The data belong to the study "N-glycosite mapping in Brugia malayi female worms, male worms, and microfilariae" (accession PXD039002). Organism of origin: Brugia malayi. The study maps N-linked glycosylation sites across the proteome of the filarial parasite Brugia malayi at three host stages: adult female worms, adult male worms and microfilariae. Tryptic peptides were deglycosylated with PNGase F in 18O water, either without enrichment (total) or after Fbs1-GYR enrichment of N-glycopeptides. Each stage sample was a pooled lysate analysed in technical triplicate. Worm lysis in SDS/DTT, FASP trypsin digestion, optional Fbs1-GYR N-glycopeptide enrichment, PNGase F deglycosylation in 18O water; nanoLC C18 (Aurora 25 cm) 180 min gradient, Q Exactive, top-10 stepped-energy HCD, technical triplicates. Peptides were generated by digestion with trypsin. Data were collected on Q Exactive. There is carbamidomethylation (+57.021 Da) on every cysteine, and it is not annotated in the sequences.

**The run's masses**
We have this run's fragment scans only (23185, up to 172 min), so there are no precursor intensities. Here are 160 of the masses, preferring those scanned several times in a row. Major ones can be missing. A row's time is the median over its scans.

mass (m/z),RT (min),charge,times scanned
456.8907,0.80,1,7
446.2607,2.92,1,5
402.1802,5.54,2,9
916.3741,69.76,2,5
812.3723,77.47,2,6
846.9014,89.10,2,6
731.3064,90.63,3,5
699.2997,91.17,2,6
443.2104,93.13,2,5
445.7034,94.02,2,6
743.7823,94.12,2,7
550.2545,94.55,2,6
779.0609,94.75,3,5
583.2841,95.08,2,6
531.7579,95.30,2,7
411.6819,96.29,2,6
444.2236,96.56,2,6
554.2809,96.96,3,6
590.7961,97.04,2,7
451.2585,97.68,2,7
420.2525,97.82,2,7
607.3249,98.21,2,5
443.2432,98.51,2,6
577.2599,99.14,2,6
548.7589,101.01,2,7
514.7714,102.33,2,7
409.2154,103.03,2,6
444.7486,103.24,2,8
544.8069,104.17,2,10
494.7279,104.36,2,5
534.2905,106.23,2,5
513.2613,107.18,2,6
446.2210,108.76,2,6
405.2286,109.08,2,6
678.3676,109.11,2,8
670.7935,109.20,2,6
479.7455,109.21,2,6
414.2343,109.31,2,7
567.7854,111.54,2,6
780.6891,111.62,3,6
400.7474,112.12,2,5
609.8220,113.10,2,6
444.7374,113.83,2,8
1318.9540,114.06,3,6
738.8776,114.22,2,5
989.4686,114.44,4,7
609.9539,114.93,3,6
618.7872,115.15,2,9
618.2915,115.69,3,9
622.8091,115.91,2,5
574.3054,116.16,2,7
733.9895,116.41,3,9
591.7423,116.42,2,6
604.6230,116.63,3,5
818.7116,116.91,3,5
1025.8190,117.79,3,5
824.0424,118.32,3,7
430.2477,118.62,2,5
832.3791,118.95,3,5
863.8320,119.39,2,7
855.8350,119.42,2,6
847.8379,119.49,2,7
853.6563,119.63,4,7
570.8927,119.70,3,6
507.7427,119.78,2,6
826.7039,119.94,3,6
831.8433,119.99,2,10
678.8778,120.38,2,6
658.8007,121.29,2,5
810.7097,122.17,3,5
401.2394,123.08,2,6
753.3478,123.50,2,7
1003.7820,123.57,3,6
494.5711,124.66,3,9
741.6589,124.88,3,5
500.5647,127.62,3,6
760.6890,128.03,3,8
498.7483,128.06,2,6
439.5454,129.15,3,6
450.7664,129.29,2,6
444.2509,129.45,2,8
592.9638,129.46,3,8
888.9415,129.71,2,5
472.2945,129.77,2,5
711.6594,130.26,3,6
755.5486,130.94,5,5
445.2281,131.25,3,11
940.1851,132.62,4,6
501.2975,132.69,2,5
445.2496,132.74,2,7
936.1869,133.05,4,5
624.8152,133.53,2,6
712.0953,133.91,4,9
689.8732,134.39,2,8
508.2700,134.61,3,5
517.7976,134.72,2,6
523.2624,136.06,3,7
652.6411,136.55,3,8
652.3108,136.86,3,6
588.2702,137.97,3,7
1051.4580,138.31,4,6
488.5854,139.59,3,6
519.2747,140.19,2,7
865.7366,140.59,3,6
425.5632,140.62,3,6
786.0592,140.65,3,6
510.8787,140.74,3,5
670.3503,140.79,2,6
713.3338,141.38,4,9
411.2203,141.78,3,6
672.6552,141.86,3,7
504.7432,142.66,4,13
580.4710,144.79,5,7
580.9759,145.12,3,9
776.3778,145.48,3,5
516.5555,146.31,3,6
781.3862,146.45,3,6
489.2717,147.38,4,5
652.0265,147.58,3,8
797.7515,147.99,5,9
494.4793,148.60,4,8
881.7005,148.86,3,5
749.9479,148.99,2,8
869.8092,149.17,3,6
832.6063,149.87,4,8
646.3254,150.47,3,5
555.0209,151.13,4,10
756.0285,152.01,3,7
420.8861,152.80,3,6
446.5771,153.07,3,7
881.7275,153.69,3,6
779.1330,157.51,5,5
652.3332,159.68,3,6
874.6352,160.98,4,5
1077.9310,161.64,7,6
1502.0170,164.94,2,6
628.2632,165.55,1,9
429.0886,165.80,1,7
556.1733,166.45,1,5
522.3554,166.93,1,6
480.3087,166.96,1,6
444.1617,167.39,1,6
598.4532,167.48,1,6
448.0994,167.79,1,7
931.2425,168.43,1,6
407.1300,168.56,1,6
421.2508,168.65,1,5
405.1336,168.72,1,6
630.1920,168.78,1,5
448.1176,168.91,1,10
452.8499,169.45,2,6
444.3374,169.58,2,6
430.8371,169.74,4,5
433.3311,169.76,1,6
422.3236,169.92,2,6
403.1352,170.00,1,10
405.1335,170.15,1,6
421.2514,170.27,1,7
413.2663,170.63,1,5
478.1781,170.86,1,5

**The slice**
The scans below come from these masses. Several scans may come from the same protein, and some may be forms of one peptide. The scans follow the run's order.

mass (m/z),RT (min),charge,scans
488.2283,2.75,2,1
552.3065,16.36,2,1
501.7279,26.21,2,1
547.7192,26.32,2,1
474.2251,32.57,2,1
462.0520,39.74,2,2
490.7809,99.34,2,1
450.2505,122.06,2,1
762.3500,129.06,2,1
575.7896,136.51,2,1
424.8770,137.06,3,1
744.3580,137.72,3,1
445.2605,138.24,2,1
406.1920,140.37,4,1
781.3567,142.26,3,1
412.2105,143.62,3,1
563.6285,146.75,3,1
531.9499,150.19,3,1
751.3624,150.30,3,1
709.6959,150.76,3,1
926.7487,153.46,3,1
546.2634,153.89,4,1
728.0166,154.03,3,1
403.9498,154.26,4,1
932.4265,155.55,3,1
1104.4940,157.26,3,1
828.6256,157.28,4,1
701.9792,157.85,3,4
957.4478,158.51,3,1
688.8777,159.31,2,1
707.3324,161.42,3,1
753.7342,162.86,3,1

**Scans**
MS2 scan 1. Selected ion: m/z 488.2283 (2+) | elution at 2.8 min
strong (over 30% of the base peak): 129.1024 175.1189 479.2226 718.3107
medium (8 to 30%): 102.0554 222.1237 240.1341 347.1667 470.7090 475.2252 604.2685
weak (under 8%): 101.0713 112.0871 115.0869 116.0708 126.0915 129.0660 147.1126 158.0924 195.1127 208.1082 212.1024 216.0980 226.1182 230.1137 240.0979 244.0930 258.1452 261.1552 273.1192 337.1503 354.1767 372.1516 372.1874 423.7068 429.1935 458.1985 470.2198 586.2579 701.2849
Annotated peaks: y1 +R 175.1189, y3 +GD 347.1667, y4 +Q 475.2252, y5 +E 604.2685, y6 +N 718.3107, y7 2+ +K 423.7068, b2 +EK 258.1452, b3 +N 372.1874, y1-NH3 158.0924, y2-NH3 273.1192, y4-NH3 458.1985, y5-H2O 586.2579, y6-NH3 701.2849, b2-H2O 240.1341, b3-H2O 354.1767, a1 102.0554, parent-H2O 2+ 479.2226, internal NE-CO 216.0980, internal NE 244.0930, internal NEQ 372.1516, imm Q 101.0713, imm R-NH3 112.0871
Leading candidate: EKNEQGDR (0.99)

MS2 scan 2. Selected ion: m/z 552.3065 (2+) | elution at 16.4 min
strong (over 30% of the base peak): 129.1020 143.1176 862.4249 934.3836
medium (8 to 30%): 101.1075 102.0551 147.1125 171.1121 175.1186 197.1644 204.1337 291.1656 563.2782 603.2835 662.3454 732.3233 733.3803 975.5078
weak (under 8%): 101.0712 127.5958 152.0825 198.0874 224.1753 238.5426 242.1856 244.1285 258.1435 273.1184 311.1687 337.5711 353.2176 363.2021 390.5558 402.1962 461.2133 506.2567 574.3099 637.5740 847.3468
Annotated peaks: y1 +K 147.1125, y2 +G 204.1337, y3 +S 291.1656, y5 +SQ 506.2567, y6 +G 563.2782, y7 +V 662.3454, y8 +A 733.3803, y9 +E 862.4249, y10 +I 975.5078, b2 +KI 242.1856, y1-H2O 129.1020, y4-NH3 402.1962, b2-H2O 224.1753, b3-H2O 353.2176, a1 101.1075, internal VGS 244.1285, internal GSQ 273.1184, imm Q 101.0712, imm E 102.0551
Leading candidate: KIEAVGSQSGK (0.99)

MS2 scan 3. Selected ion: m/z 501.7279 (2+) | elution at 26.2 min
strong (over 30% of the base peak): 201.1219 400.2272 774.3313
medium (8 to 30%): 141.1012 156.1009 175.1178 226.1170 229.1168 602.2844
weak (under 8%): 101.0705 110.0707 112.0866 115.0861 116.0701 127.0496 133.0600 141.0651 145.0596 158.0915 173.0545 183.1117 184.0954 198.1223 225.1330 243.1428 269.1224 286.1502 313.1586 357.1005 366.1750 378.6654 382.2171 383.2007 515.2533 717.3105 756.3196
Annotated peaks: y1 +R 175.1178, y3 +PQ 400.2272, y4 +D 515.2533, y5 +S 602.2844, y6 +D 717.3105, y7 +G 774.3313, b2 +DI 229.1168, y1-NH3 158.0915, y2-NH3 286.1502, y3-H2O 382.2171, y3-NH3 383.2007, y7-H2O 756.3196, y7-H2O 2+ 378.6654, a2 201.1219, internal GD-CO 145.0596, internal GD 173.0545, internal PQ-CO 198.1223, internal PQ 226.1170, imm Q 101.0705, imm R-NH3 112.0866
Leading candidate: DIGDSDPQR (0.99)

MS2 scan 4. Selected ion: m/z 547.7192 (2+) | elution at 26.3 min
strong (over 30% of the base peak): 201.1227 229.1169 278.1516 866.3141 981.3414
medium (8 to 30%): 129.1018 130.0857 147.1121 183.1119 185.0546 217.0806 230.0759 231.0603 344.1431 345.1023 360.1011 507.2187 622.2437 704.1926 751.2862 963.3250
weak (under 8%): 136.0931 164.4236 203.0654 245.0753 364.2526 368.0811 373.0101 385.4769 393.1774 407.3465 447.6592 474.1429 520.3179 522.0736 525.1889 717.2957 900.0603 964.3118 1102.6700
Annotated peaks: y1 +K 147.1121, y2 +M 278.1516, y3 +D 393.1774, y4 +N 507.2187, y5 +D 622.2437, y6 +E 751.2862, y7 +D 866.3141, y8 +D 981.3414, b2 +ID 229.1169, b3 +D 344.1431, y1-H2O 129.1018, y1-NH3 130.0857, y8-H2O 963.3250, y8-NH3 964.3118, a2 201.1227, internal DD-CO 203.0654, internal DE-CO 217.0806, internal DN 230.0759, internal DD 231.0603, internal DE 245.0753, internal DND 345.1023, internal DDE 360.1011, internal DEDN 474.1429
Leading candidate: IDDEDNDMK (0.99)

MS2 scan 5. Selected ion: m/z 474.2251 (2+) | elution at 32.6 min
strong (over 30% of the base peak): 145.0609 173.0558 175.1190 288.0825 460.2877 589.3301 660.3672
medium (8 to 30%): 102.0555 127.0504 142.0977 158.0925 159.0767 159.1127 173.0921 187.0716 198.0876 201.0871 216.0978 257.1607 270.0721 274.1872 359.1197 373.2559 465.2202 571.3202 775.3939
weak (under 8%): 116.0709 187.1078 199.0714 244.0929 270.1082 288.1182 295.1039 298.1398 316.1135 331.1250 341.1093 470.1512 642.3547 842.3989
Annotated peaks: y1 +R 175.1190, y2 +V 274.1872, y3 +V 373.2559, y4 +S 460.2877, y5 +E 589.3301, y6 +A 660.3672, y7 +D 775.3939, b2 +DG 173.0558, b3 +D 288.0825, b4 +A 359.1197, y1-NH3 158.0925, y2-NH3 257.1607, y5-H2O 571.3202, y6-H2O 642.3547, b3-H2O 270.0721, b4-H2O 341.1093, b5-H2O 470.1512, a2 145.0609, a4 331.1250, parent-H2O 2+ 465.2202, internal DA-CO 159.0767, internal SV-CO 159.1127, internal AE-CO 173.0921, internal DA 187.0716, internal SV 187.1078, internal AE 201.0871, internal GDA 244.0929, internal AES-H2O 270.1082, internal AES 288.1182, internal DAE 316.1135, imm E 102.0555
Leading candidate: DGDAESVVR (0.99)

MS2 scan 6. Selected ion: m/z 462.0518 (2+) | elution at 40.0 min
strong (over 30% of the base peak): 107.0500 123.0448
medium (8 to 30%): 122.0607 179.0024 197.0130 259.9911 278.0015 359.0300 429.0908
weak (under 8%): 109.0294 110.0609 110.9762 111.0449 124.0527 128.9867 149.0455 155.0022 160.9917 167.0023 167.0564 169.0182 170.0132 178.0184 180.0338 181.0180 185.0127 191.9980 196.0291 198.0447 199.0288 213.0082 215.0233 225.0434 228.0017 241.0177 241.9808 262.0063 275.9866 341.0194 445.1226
Annotated peaks: none made
Leading candidate: no confident match

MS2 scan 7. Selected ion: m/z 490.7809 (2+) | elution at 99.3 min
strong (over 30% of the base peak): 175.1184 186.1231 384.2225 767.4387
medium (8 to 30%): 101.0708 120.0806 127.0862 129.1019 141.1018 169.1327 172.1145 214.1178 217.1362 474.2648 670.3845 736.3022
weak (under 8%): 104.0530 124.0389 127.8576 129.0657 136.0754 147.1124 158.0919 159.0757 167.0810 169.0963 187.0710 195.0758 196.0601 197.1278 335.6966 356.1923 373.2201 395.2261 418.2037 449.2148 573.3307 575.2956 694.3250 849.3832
Annotated peaks: y1 +R 175.1184, y3 +PT 373.2201, y4 +T 474.2648, y5 +V 573.3307, y6 +P 670.3845, y6 2+ 335.6966, y7 +P 767.4387, y7 2+ 384.2225, b2 +NV 214.1178, y1-NH3 158.0919, y3-NH3 356.1923, a2 186.1231, internal VP-CO 169.1327, internal VP 197.1278, internal PPVT 395.2261
Leading candidate: NVPPVTPTR (0.99)

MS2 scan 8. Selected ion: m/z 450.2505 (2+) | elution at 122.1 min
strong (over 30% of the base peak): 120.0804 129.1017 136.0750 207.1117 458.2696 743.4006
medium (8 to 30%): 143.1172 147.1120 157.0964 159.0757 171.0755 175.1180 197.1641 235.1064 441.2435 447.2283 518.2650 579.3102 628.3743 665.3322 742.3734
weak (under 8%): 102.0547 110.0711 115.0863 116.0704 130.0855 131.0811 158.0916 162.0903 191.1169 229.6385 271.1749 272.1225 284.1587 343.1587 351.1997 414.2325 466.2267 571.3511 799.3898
Annotated peaks: y1 +R 175.1180, y4 +P[+15.9949]GL 458.2696, y4 2+ 229.6385, y5 +L 571.3511, y6 +G 628.3743, y7 +D 743.4006, b2 +GV 157.0964, b3 +D 272.1225, y1-NH3 158.0916, y2-NH3 271.1749, a2 129.1017, parent-H2O 2+ 441.2435, internal P[+15.9949]G 171.0755, internal GLP[+15.9949] 284.1587
Leading candidate: GVDGLP[+15.9949]GLR (0.75)

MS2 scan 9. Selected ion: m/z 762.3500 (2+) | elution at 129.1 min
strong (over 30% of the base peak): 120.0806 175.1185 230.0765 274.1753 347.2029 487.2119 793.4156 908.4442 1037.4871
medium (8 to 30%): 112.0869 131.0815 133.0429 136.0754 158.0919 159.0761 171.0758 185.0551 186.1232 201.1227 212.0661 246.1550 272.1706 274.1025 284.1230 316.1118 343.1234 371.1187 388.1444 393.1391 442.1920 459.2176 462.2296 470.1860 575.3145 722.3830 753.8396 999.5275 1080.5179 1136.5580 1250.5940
Annotated peaks: y1 +R 175.1185, y2 +A 246.1550, y3 +T 347.2029, y4 +D 462.2296, y5 +L 575.3145, y6 +F 722.3830, y7 +A 793.4156, y8 +D 908.4442, y9 +E 1037.4871, y10 +V 1136.5580, y11 +N 1250.5940, b2 +TG 159.0761, b3 +D 274.1025, b4 +N 388.1444, b5 +V 487.2119, y1-NH3 158.0919, b4-NH3 371.1187, b5-NH3 470.1860, a2 131.0815, a5 459.2176, parent-NH3 2+ 753.8396, internal DN 230.0765, internal EDA 316.1118, imm R-NH3 112.0869, imm F 120.0806
Leading candidate: TGDNVEDAFLDTAR (0.99)

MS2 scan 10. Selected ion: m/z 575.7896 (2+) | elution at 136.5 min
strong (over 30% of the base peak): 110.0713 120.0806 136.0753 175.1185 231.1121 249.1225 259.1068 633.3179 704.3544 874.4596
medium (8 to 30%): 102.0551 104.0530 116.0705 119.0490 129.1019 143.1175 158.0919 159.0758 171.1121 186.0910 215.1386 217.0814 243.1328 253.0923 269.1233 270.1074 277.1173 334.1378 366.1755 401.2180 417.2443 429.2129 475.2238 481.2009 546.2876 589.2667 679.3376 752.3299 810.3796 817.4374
Annotated peaks: y1 +R 175.1185, y3 +LE 417.2443, y4 +E 546.2876, y5 +S 633.3179, y6 +A 704.3544, y7 +L 817.4374, y8 +G 874.4596, b2 +EF 277.1173, b3 +G 334.1378, y1-NH3 158.0919, b2-H2O 259.1068, b4-H2O 429.2129, a1 102.0551, a2 249.1225, internal GL-CO 143.1175, internal AS 159.0758, internal GL 171.1121, internal EL-CO 215.1386, internal SE 217.0814, internal EL 243.1328, imm F 120.0806
Leading candidate: EFGLASELER (0.99)
Likely also present: VVHDIDMYYNGNER [z=3] - y4 475.2238, y5 589.2667, b6 679.3376, y6 752.3299, b7 810.3796

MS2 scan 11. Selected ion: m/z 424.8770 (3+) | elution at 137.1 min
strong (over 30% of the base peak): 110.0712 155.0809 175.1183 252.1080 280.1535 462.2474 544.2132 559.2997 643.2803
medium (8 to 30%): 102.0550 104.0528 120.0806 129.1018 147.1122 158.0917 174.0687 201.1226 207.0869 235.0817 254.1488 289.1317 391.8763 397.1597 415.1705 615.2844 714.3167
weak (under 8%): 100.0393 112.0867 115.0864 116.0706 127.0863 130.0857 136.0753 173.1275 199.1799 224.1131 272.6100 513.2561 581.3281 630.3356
Annotated peaks: y1 +R 175.1183, y4 +GVM 462.2474, y5 +P 559.2997, y5 2+ 280.1535, y6 +A 630.3356, b2 +HN 252.1080, b3 +Y 415.1705, b4 +E 544.2132, b4 2+ 272.6100, b5 +V 643.2803, b6 +A 714.3167, y1-NH3 158.0917, y2-NH3 289.1317, b2-NH3 235.0817, b3-H2O 397.1597, a2 224.1131, a5 615.2844, internal PG-CO 127.0863, internal PG 155.0809, internal PGV 254.1488, imm E 102.0550, imm M 104.0528, imm H 110.0712, imm R-NH3 112.0867, imm Y 136.0753
Leading candidate: HNYEVAPGVMR (0.99)

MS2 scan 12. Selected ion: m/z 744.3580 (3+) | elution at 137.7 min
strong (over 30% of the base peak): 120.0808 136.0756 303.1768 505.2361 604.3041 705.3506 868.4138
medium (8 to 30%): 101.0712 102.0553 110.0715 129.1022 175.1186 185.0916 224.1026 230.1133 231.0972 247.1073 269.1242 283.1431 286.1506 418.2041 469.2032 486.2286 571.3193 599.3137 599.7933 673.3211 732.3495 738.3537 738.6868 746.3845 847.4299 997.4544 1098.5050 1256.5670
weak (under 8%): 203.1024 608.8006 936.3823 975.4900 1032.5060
Annotated peaks: y1 +R 175.1186, y2 +Q 303.1768, y3 +D 418.2041, y4 +S 505.2361, y5 +V 604.3041, y6 +T 705.3506, y7 +Y 868.4138, y8 +E 997.4544, y9 +T 1098.5050, y11 +GT 1256.5670, b5 486.2286, b6 +I 599.3137, b7 +F 746.3845, b8 +T 847.4299, b9 +Q 975.4900, b10 +G 1032.5060, y2-NH3 286.1506, b3-H2O 283.1431, b5-NH3 469.2032, b12-H2O 2+ 608.8006, b13-H2O 2+ 673.3211, a6 571.3193, parent-H2O 3+ 738.3537, parent-NH3 3+ 738.6868, internal TT-H2O 185.0916, internal TT 203.1024, internal TQ 230.1133, internal TE 231.0972, imm Q 101.0712, imm E 102.0553, imm F 120.0808, imm Y 136.0756
Leading candidate: KGDANIFTQGTTEYTVSDQR (0.99)

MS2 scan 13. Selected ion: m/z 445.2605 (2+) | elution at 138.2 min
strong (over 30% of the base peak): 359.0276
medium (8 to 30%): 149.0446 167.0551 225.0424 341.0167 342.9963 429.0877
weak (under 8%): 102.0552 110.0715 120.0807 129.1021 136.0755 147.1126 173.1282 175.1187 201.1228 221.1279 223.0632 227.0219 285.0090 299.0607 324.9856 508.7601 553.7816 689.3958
Annotated peaks: y1 +K 147.1126, y6 689.3958, b2 +SL 201.1228, y1-H2O 129.1021, a2 173.1282
Leading candidate: SLALWATK (0.25)

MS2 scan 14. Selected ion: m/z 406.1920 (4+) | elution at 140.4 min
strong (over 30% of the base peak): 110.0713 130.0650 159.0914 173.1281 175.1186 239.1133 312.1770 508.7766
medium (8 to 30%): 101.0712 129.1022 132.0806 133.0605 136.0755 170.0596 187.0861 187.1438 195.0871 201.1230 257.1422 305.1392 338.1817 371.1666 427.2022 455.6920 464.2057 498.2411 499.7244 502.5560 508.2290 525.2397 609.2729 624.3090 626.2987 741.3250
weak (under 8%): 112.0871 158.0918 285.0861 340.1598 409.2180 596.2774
Annotated peaks: y1 +R 175.1186, y2 +H 312.1770, y3 +D 427.2022, y4 +A 498.2411, y5 +Q 626.2987, y6 +D 741.3250, y6 2+ 371.1666, y7 2+ +W 464.2057, y8 2+ +A 499.7244, y13 3+ 508.2290, b2 +VT 201.1230, b3 +H 338.1817, b6 +TGQ 624.3090, y1-NH3 158.0918, y5-NH3 609.2729, y5-NH3 2+ 305.1392, y7-NH3 2+ 455.6920, a2 173.1281, internal TH 239.1133, internal THT 340.1598, imm Q 101.0712, imm H 110.0713, imm R-NH3 112.0871, imm W 159.0914
Leading candidate: VTHTGQAWDQADHR (0.99)

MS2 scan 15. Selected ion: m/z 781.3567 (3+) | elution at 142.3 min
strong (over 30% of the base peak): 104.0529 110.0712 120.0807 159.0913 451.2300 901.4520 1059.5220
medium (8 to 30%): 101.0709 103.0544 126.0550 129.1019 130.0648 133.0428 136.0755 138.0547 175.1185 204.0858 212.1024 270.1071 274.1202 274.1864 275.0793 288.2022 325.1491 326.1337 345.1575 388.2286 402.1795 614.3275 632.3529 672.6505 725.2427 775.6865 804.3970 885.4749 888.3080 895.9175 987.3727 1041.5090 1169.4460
Annotated peaks: y1 +R 175.1185, y2 +V 274.1864, y3 +N 388.2286, y5 +MI 632.3529, y7 +GD 804.3970, y8 +P 901.4520, y8 2+ 451.2300, y10 +GT 1059.5220, b3 +AAM 274.1202, b4 +A 345.1575, b5 +G 402.1795, b13 1169.4460, y10-H2O 1041.5090, y18-H2O 2+ 895.9175, internal PGD 270.1071, internal CGG 275.0793, imm M 104.0529, imm F 120.0807, imm C(cam) 133.0428
Leading candidate: AAMAGMSGACGGFIGTPGDMINVR at M+1 (0.90)

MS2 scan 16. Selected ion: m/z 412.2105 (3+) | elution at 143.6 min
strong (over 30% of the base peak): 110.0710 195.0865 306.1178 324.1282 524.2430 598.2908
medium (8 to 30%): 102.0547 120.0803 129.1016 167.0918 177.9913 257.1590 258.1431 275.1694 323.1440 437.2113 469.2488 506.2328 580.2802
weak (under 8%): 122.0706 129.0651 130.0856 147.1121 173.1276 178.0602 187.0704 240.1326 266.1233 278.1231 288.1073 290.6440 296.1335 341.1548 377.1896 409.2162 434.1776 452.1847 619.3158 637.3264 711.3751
Annotated peaks: y1 +K 147.1121, y2 +Q 275.1694, y4 +GH 469.2488, y5 +E 598.2908, y6 +I 711.3751, b2 +HG 195.0865, b3 +E 324.1282, b4 +L 437.2113, b5 +S 524.2430, b6 +I 637.3264, y1-H2O 129.1016, y1-NH3 130.0856, y2-H2O 257.1590, y2-NH3 258.1431, y5-H2O 580.2802, y5-H2O 2+ 290.6440, b3-H2O 306.1178, b5-H2O 506.2328, b6-H2O 619.3158, a2 167.0918, a3 296.1335, a4 409.2162, internal GE 187.0704, internal HQ 266.1233, internal GHQ 323.1440, internal EGHQ 452.1847, imm E 102.0547, imm H 110.0710
Leading candidate: HGELSIEGHQK (0.99)

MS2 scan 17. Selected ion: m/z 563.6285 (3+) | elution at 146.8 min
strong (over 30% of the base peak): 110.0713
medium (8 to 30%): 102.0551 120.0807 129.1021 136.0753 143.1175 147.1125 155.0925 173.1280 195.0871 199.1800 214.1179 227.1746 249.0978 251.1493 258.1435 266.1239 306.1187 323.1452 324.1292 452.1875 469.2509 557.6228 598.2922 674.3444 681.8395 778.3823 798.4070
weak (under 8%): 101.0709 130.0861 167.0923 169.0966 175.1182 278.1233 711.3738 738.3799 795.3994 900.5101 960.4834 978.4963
Annotated peaks: y1 +K 147.1125, y4 +GHQ 469.2509, y5 +E 598.2922, y6 +I 711.3738, y7 +S 798.4070, y12 2+ 681.8395, y13 2+ +L 738.3799, y14 2+ +N 795.3994, b2 +VN 214.1179, b7 778.3823, b9 +LS 978.4963, y1-H2O 129.1021, y1-NH3 130.0861, y2-NH3 258.1435, b9-H2O 960.4834, parent-H2O 3+ 557.6228, internal GH-CO 167.0923, internal GH 195.0871, internal LH 251.1493, internal HQ 266.1239, internal EGH-H2O 306.1187, internal HQG 323.1452, internal EGH 324.1292, internal HQGE 452.1875, imm Q 101.0709, imm E 102.0551, imm H 110.0713
Leading candidate: VNLHQGELSIEGHQK (0.99)

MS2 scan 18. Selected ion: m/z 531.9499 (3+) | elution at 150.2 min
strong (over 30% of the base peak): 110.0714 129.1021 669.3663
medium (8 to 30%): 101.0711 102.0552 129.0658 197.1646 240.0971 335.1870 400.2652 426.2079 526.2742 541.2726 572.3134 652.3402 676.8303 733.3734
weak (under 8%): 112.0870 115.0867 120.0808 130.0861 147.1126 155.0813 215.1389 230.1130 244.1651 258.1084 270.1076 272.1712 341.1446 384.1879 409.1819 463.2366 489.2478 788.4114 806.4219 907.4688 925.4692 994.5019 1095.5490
Annotated peaks: y1 +K 147.1126, y2 +P 244.1651, y3 +R 400.2652, y5 +GD 572.3134, y6 +P 669.3663, y6 2+ 335.1870, y7 +H 806.4219, y8 +T 907.4688, y9 +S 994.5019, y10 +T 1095.5490, y12 2+ +EQ 676.8303, y13 2+ +I 733.3734, b7 788.4114, b8 +H 925.4692, b8 2+ 463.2366, y1-H2O 129.1021, y1-NH3 130.0861, y6-NH3 652.3402, y9-NH3 2+ 489.2478, parent-NH3 3+ 526.2742, internal PG 155.0813, internal QT 230.1130, internal EQ-H2O 240.0971, internal EQ 258.1084, internal PGD 270.1076, internal PGDR 426.2079, imm Q 101.0711, imm E 102.0552, imm H 110.0714, imm R-NH3 112.0870
Leading candidate: KIEQTSTHPGDRPK (0.99)

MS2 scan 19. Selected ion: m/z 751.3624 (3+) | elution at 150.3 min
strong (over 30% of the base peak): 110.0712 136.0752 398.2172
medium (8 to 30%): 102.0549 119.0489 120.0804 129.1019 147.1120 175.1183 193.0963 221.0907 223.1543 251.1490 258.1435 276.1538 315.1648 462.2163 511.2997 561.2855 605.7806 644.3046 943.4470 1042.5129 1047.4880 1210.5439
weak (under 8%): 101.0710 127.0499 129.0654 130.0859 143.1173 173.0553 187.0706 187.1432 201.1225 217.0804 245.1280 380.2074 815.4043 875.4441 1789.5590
Annotated peaks: y1 +K 147.1120, y2 +E 276.1538, y4 +AD 462.2163, y5 +V 561.2855, y8 +SNL 875.4441, y10 +GD 1047.4880, y11 +Y 1210.5439, y11 2+ 605.7806, b3 +FLH 398.2172, b4 +I 511.2997, b8 943.4470, b9 +V 1042.5129, y1-H2O 129.1019, y1-NH3 130.0859, y2-H2O 258.1435, b3-H2O 380.2074, internal GD 173.0553, internal AD 187.0706, internal YG-CO 193.0963, internal IS 201.1225, internal TD 217.0804, internal YG 221.0907, internal LH-CO 223.1543, internal LH 251.1490, internal SNL 315.1648, imm E 102.0549, imm H 110.0712, imm F 120.0804, imm Y 136.0752
Leading candidate: FLHISTDEVYGDSNLVADEK (0.99)

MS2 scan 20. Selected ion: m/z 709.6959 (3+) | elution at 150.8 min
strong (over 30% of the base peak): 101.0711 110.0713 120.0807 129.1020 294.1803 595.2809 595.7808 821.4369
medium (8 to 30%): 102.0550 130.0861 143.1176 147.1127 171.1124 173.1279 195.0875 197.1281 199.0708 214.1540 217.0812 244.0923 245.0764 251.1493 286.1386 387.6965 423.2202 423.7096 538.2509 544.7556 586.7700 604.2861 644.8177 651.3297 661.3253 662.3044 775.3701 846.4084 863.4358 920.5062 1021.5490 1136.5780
Annotated peaks: y1 +K 147.1127, y2 +F 294.1803, y3 +E 423.2202, y4 +D 538.2509, y5 +I 651.3297, y7 +IG 821.4369, y8 +V 920.5062, y9 +T 1021.5490, y10 +D 1136.5780, b8 863.4358, b11 2+ +QDT 604.2861, y1-H2O 129.1020, y1-NH3 130.0861, b6-NH3 661.3253, b7-NH3 775.3701, b7-H2O 2+ 387.6965, b8-NH3 846.4084, b8-NH3 2+ 423.7096, b10-H2O 2+ 544.7556, b11-H2O 2+ 595.2809, b11-NH3 2+ 595.7808, b12-H2O 2+ 644.8177, a1 101.0711, a2 214.1540, internal IG-CO 143.1176, internal IG 171.1124, internal HG 195.0875, internal DT-H2O 199.0708, internal DT 217.0812, internal EN 244.0923, internal DE 245.0764, internal IH 251.1493, internal GID 286.1386, imm E 102.0550, imm H 110.0713, imm F 120.0807
Leading candidate: QLIHGENAQDTVIGIDEFK (0.99)

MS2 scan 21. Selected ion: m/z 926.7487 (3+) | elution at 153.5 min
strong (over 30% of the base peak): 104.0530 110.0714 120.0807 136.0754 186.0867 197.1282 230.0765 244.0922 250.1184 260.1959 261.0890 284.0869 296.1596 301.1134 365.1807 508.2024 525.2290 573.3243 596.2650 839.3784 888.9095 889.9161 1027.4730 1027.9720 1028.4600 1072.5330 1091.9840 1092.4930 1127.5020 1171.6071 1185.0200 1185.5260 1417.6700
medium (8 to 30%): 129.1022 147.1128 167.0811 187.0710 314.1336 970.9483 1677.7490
Annotated peaks: y1 +K 147.1128, y2 +L 260.1959, y5 +PSE 573.3243, y9 1072.5330, y10 +V 1171.6071, y12 +MD 1417.6700, y14 +ME 1677.7490, y14 2+ 839.3784, y15 2+ +V 888.9095, y17 2+ +NY 1027.4730, y18 2+ +E 1091.9840, y19 2+ +A 1127.5020, y20 2+ +D 1185.0200, b3 +[-17.0265]-QIA 296.1596, b5 +ND 525.2290, b6 +A 596.2650, y1-H2O 129.1022, b5-NH3 508.2024, a2 197.1282, internal AN 186.0867, internal DA 187.0710, internal ND 230.0765, internal EN 244.0922, internal ME 261.0890, internal AND 301.1134, internal PSE 314.1336, imm M 104.0530, imm H 110.0714, imm F 120.0807, imm Y 136.0754, y17 2+ isotope 1027.9720, y18 2+ isotope 1092.4930, y20 2+ isotope 1185.5260
Leading candidate: [-17.0265]-QIANDAENYVMEMDVSQFHPSELK (0.99)

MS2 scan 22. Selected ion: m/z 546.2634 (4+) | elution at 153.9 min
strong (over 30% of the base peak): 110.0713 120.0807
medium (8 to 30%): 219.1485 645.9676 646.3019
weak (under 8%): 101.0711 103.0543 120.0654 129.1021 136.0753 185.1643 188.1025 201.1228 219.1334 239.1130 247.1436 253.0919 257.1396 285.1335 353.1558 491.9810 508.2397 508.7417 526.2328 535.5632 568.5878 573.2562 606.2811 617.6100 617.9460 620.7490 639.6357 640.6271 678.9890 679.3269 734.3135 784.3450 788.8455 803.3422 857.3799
Annotated peaks: y1 +T 120.0654, y2 +V 219.1334, y17 3+ 645.9676, y18 3+ +V 678.9890, b2 +FV 247.1436, b15 2+ 857.3799, b16 3+ +H 617.6100, y2-H2O 201.1228, a2 219.1485, internal TH 239.1130, internal DH 253.0919, internal HF-CO 257.1396, internal HF 285.1335, internal NTH 353.1558, imm Q 101.0711, imm H 110.0713, imm F 120.0807, b16 3+ isotope 617.9460, y17 3+ isotope 646.3019, y18 3+ isotope 679.3269
Leading candidate: FVNTHFTQGSDHDINHLVT (0.90)

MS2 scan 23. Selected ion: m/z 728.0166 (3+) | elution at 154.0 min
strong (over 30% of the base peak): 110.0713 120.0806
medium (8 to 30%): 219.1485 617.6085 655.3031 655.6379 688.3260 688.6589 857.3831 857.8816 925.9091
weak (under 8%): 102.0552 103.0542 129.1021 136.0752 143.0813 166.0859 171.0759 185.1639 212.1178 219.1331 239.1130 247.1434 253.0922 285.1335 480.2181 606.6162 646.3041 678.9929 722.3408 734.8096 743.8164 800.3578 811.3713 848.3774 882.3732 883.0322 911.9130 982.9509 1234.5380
The same neutral mass as scan 22, in a different charge state and at about the same time. Shared peaks include scan 22's b2, b15 2+, y2 and y18 3+.
Annotated peaks: y2 +VT 219.1331, y18 3+ 678.9929, b2 +FV 247.1434, b11 1234.5380, b13 2+ +HD 743.8164, b14 2+ +I 800.3578, b15 2+ +N 857.3831, b16 2+ +H 925.9091, y1-H2O 102.0552, b13-H2O 2+ 734.8096, b15-H2O 2+ 848.3774, a2 219.1485, parent-NH3 3+ 722.3408, internal TH 239.1130, internal DH 253.0922, internal HF 285.1335, internal HDIN 480.2181, imm H 110.0713, imm F 120.0806, b15 2+ isotope 857.8816
Leading candidate: FVNTHFTQGSDHDINHLVT (0.90)

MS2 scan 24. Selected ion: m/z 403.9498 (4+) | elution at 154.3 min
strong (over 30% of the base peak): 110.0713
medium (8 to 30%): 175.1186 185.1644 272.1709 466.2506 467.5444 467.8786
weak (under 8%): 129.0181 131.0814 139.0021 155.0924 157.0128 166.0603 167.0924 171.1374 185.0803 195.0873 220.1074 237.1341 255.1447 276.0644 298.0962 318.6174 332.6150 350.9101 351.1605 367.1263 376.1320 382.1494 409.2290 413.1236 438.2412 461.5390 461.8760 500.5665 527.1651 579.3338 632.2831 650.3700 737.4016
Annotated peaks: y1 +R 175.1186, y2 +P 272.1709, y3 +H 409.2290, y4 +G 466.2506, y5 +L 579.3338, y6 +A 650.3700, y7 +S 737.4016, y12 2+ 632.2831, y13 3+ +H 467.5444, y13 4+ 350.9101, y14 3+ +V 500.5665, y2-NH3 255.1447, a2 185.1644, internal GH-CO 167.0924, internal GH 195.0873, internal VH 237.1341, internal CD 276.0644, internal HC 298.0962, internal HCD 413.1236, imm H 110.0713, y13 4+ isotope 351.1605, y13 3+ isotope 467.8786
Leading candidate: IVHCDGGHSALGHPR (0.99)

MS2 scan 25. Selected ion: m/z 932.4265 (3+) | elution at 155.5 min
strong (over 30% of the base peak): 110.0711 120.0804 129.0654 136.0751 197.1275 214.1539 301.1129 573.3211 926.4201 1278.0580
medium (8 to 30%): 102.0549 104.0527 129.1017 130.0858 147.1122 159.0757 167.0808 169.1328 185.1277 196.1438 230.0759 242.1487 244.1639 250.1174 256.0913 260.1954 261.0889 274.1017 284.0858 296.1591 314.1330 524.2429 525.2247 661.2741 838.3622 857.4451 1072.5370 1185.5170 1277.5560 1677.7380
Against scan 21, the neutral mass is about 17.03 Da heavier. Shared peaks include scan 21's y1, y2, y5, y9 and y14.
Annotated peaks: y1 +K 147.1122, y2 +L 260.1954, y5 +PSE 573.3211, y7 +FH 857.4451, y9 +SQ 1072.5370, y14 1677.7380, y22 2+ 1277.5560, b2 +QI 242.1487, y1-H2O 129.1017, y1-NH3 130.0858, b3-NH3 296.1591, b5-H2O 524.2429, b5-NH3 525.2247, b8-H2O 838.3622, a2 214.1539, parent-H2O 3+ 926.4201, internal IA 185.1277, internal ND 230.0759, internal ME 261.0889, internal AND 301.1129, internal PSE 314.1330, imm E 102.0549, imm M 104.0527, imm H 110.0711, imm F 120.0804, imm Y 136.0751, y22 2+ isotope 1278.0580
Leading candidate: QIANDAENYVMEMDVSQFHPSELK (0.90)

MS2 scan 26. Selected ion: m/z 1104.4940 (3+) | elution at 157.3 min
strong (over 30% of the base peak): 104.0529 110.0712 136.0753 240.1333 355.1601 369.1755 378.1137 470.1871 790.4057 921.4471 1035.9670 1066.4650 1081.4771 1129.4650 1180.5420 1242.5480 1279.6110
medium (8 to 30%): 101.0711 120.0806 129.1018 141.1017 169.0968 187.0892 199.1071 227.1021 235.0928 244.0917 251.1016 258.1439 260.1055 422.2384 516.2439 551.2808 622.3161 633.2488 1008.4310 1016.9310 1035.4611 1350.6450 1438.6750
Annotated peaks: y3 +FQK 422.2384, y4 +E 551.2808, y5 +A 622.3161, y7 +PA 790.4057, y8 +M 921.4471, y9 +C 1081.4771, y10 +V 1180.5420, y11 +V 1279.6110, y12 +A 1350.6450, y18 2+ 1035.4611, b3 +MMD 378.1137, b10 1129.4650, b11 +I 1242.5480, b18 2+ 1016.9310, b19 2+ +V 1066.4650, y1-H2O 129.1018, y2-NH3 258.1439, a2 235.0928, internal PA-CO 141.1017, internal PA 169.0968, internal PE-CO 199.1071, internal PE 227.1021, internal PAA 240.1333, internal QD 244.0917, internal YS 251.1016, internal VC 260.1055, internal PEQ 355.1601, internal PAAE 369.1755, internal PEQD 470.1871, internal PAAEF 516.2439, internal PEQDY 633.2488, imm Q 101.0711, imm M 104.0529, imm H 110.0712, imm F 120.0806, imm Y 136.0753, y18 2+ isotope 1035.9670
Leading candidate: MMDIDSEHLGIPEQDYSAVVCMPAAEFQK (0.90)

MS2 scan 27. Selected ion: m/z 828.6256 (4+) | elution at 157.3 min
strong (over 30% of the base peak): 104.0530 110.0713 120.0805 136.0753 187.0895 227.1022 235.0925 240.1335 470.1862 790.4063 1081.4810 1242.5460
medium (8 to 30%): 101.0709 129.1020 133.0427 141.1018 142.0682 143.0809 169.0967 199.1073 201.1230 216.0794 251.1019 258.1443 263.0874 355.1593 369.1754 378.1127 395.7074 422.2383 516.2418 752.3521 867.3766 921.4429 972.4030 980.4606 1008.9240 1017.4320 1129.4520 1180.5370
The same neutral mass as scan 26, in a different charge state and at about the same time. Shared peaks include that scan's b3, b10, b11, y3, y7, y8, y9 and y10.
Annotated peaks: y3 +FQK 422.2383, y7 790.4063, y7 2+ 395.7074, y8 +M 921.4429, y9 +C 1081.4810, y10 +V 1180.5370, b2 +MM 263.0874, b3 +D 378.1127, b10 1129.4520, b11 +I 1242.5460, y1-H2O 129.1020, y2-NH3 258.1443, b17-H2O 2+ 972.4030, a2 235.0925, internal PA-CO 141.1018, internal AA 143.0809, internal PA 169.0967, internal PE-CO 199.1073, internal PE 227.1022, internal PAA 240.1335, internal YS 251.1019, internal PEQ 355.1593, internal PAAE 369.1754, internal PEQD 470.1862, internal PAAEF 516.2418, imm Q 101.0709, imm M 104.0530, imm H 110.0713, imm F 120.0805, imm C(cam) 133.0427, imm Y 136.0753
Leading candidate: MMDIDSEHLGIPEQDYSAVVCMPAAEFQK (0.90)

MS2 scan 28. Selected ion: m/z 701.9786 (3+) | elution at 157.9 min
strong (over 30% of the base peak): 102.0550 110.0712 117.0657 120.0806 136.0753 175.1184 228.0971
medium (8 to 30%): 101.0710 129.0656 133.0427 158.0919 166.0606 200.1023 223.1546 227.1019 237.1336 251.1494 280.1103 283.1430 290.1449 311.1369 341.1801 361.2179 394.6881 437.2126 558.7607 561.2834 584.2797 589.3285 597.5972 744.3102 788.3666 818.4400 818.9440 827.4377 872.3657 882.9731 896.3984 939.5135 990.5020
Annotated peaks: none made
Leading candidate: not identified

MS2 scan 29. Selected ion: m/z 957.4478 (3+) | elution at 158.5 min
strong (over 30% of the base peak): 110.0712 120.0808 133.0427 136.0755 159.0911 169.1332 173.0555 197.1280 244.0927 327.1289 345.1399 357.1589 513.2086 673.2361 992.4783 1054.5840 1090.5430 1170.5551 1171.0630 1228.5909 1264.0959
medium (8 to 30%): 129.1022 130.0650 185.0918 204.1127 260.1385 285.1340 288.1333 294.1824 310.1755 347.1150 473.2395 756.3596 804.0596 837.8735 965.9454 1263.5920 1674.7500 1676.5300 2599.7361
Annotated peaks: y2 +YK 310.1755, y3 +Y 473.2395, y10 1228.5909, y14 1674.7500, y14 2+ 837.8735, y17 2+ +PVI 992.4783, y19 2+ +PV 1090.5430, y20 2+ +C 1170.5551, y21 2+ +W 1263.5920, b2 +DG 173.0555, b3 +A 244.0927, b4 +T 345.1399, y1-H2O 129.1022, b4-H2O 327.1289, b5-H2O 513.2086, b6-H2O 673.2361, internal PV-CO 169.1332, internal PS 185.0918, internal PV 197.1280, internal TW-CO 260.1385, internal FH 285.1340, internal TW 288.1333, internal PVP 294.1824, internal WC 347.1150, internal CPV 357.1589, imm H 110.0712, imm F 120.0808, imm C(cam) 133.0427, imm Y 136.0755, imm W 159.0911, y20 2+ isotope 1171.0630, y21 2+ isotope 1264.0959
Leading candidate: DGATWCPVPVIGTQCPSSSIFHYYK (0.90)

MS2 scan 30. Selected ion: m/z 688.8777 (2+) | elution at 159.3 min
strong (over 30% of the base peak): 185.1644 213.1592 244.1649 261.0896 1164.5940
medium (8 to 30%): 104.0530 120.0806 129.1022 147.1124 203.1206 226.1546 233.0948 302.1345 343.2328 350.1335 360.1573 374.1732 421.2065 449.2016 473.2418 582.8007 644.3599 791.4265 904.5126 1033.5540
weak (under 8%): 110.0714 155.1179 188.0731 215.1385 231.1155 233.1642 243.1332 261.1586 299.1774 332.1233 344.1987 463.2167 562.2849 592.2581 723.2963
Annotated peaks: y1 +K 147.1124, y2 +P 244.1649, y3 +V 343.2328, y6 +SDV 644.3599, y7 +F 791.4265, y8 +L 904.5126, y9 +E 1033.5540, y10 +M 1164.5940, y10 2+ 582.8007, b2 +IV 213.1592, b3 +M 344.1987, b4 +E 473.2418, y1-H2O 129.1022, y2-H2O 226.1546, a2 185.1644, internal VM-CO 203.1206, internal EL-CO 215.1385, internal VM 231.1155, internal ME-CO 233.0948, internal LF-CO 233.1642, internal EL 243.1332, internal ME 261.0896, internal LF 261.1586, internal SDV 302.1345, internal FSD-H2O 332.1233, internal FSD 350.1335, internal VME 360.1573, internal MEL 374.1732, internal FSDV 449.2016, internal LFSD 463.2167, imm M 104.0530, imm F 120.0806
Leading candidate: IVMELFSDVVPK (0.99)

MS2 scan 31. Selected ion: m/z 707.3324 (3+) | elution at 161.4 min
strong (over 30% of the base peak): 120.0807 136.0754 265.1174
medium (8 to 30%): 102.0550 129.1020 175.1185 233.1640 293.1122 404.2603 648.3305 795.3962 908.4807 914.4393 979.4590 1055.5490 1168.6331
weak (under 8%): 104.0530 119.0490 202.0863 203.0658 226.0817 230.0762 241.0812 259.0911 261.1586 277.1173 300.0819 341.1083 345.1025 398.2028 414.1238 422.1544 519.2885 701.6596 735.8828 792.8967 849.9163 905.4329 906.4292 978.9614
Annotated peaks: y1 +R 175.1185, y3 +TK 404.2603, y4 +D 519.2885, y5 +E 648.3305, y6 +F 795.3962, y6 2+ 398.2028, y7 +L 908.4807, y8 +F 1055.5490, y9 +L 1168.6331, y13 2+ 792.8967, y14 2+ +N 849.9163, y15 2+ +E 914.4393, y16 2+ +E 978.9614, b2 +YE 293.1122, b3 +E 422.1544, y15-H2O 2+ 905.4329, a2 265.1174, parent-NH3 3+ 701.6596, internal DS 203.0658, internal ND 230.0762, internal LF-CO 233.1640, internal EE-H2O 241.0812, internal EE 259.0911, internal LF 261.1586, internal FE 277.1173, internal NDD 345.1025, imm E 102.0550, imm F 120.0807, imm Y 136.0754, y16 2+ isotope 979.4590
Leading candidate: YEENDDSVLFLFEDTKR (0.99)

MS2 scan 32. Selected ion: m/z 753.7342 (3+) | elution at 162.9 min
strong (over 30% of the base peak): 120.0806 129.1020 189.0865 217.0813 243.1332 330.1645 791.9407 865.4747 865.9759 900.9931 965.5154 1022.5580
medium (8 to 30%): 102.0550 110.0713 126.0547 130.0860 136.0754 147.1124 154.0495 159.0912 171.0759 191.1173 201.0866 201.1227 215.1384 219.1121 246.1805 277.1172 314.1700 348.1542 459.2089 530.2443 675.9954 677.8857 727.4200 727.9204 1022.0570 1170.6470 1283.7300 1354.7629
Annotated peaks: y1 +K 147.1124, y15 2+ 900.9931, y16 2+ +E 965.5154, b2 +TV 201.1227, b3 +E 330.1645, b4 +E 459.2089, y1-H2O 129.1020, y1-NH3 130.0860, imm E 102.0550, imm F 120.0806, imm Y 136.0754
Leading candidate: TVEELSSFLERPYFSTLIK (0.60)

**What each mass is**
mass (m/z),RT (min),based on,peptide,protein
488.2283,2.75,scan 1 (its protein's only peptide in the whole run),EKNEQGDR,Cyanate hydratase (A0A0J9Y2G5) (rests on one peptide)
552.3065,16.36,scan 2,KIEAVGSQSGK,Peptidyl-prolyl cis-trans isomerase (A0A0K0K0J4)
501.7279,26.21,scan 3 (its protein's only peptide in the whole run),DIGDSDPQR,Bma-lap-2 (rests on one peptide)
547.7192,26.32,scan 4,IDDEDNDMK,DNA sliding clamp PCNA (A0A1P6C7S2)
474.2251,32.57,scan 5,DGDAESVVR,bma-sup-1
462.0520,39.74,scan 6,unknown,-
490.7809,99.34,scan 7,NVPPVTPTR,Bm8691 (A0A1P6CGT9)
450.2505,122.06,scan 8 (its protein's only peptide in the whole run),GVDGLP[+15.9949]GLR (uncertain),"bma-dpy-3, if the peptide is right (rests on one peptide)"
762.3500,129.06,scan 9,TGDNVEDAFLDTAR,bma-rab-14
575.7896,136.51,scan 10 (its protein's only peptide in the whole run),EFGLASELER,Bma-plpp-1.1 (rests on one peptide)
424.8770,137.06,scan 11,HNYEVAPGVMR,Bma-rpl-6
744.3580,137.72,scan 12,KGDANIFTQGTTEYTVSDQR,Bma-rpl-6
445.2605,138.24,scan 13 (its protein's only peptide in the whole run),SLALWATK (only a guess),"bma-imb-1, if the peptide is right (rests on one peptide)"
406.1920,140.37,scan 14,VTHTGQAWDQADHR,bma-nduf-6
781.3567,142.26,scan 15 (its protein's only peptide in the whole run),AAMAGMSGACGGFIGTPGDMINVR at M+1,bma-slc-25a10 (rests on one peptide)
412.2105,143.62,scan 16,HGELSIEGHQK,a variant or close relative of Bm8691 (A0A1P6CGT9)
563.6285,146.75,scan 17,VNLHQGELSIEGHQK,Bm8691 (A0A1P6CGT9)
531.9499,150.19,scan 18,KIEQTSTHPGDRPK,bma-cyn-5
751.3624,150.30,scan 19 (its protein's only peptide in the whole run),FLHISTDEVYGDSNLVADEK,bma-rml-4 (rests on one peptide)
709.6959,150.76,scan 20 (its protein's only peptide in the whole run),QLIHGENAQDTVIGIDEFK,Bma-nkcc-1 (rests on one peptide)
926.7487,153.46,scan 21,[-17.0265]-QIANDAENYVMEMDVSQFHPSELK,Bm8691 (A0A1P6CGT9)
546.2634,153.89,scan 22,FVNTHFTQGSDHDINHLVT,bma-nduf-6
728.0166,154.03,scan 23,FVNTHFTQGSDHDINHLVT,bma-nduf-6
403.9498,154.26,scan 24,IVHCDGGHSALGHPR,bma-nduf-6
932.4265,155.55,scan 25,QIANDAENYVMEMDVSQFHPSELK,Bm8691 (A0A1P6CGT9)
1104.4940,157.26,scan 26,MMDIDSEHLGIPEQDYSAVVCMPAAEFQK,DNA sliding clamp PCNA (A0A1P6C7S2)
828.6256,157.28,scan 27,MMDIDSEHLGIPEQDYSAVVCMPAAEFQK,DNA sliding clamp PCNA (A0A1P6C7S2)
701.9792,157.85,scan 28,unknown,-
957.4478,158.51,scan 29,DGATWCPVPVIGTQCPSSSIFHYYK,bma-sup-1
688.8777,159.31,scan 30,IVMELFSDVVPK,Peptidyl-prolyl cis-trans isomerase (A0A0K0K0J4)
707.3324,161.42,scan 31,YEENDDSVLFLFEDTKR,DNA sliding clamp PCNA (A0A1P6C7S2)
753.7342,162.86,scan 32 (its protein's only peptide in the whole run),TVEELSSFLERPYFSTLIK (uncertain),"bma-oac-9, if the peptide is right (rests on one peptide)"

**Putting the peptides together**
- Scans 2 and 30: 2 peptides of Peptidyl-prolyl cis-trans isomerase (Bm9806, A0A0K0K0J4). These scans cover residues 20-31 and 148-158 of its 171 residues.
- Scans 4, 26, 27 and 31: 3 peptides of DNA sliding clamp PCNA (Bm13877, A0A1P6C7S2). These scans cover residues 92-108, 118-146 and 256-264 of its 264 residues.
- Scans 5 and 29: 2 peptides of BMA-SUP-1 (bma-sup-1, A0A0K0K045). These scans cover residues 18-26 and 33-57 of its 101 residues.
- Scans 7, 16, 17, 21 and 25: 4 peptides of Bm8691 (Bm8691, A0A1P6CGT9) or of its close relatives.
- Scans 11 and 12: 2 peptides of Large ribosomal subunit protein eL6 (Bma-rpl-6, A0A0H5SB29). These scans cover residues 12-22 and 185-204 of its 249 residues.
- Scans 14, 22, 23 and 24: 3 peptides of BMA-NDUF-6 (bma-nduf-6, A0A0K0JAM3). These scans cover residues 38-51, 83-97 and 117-135 of its 135 residues.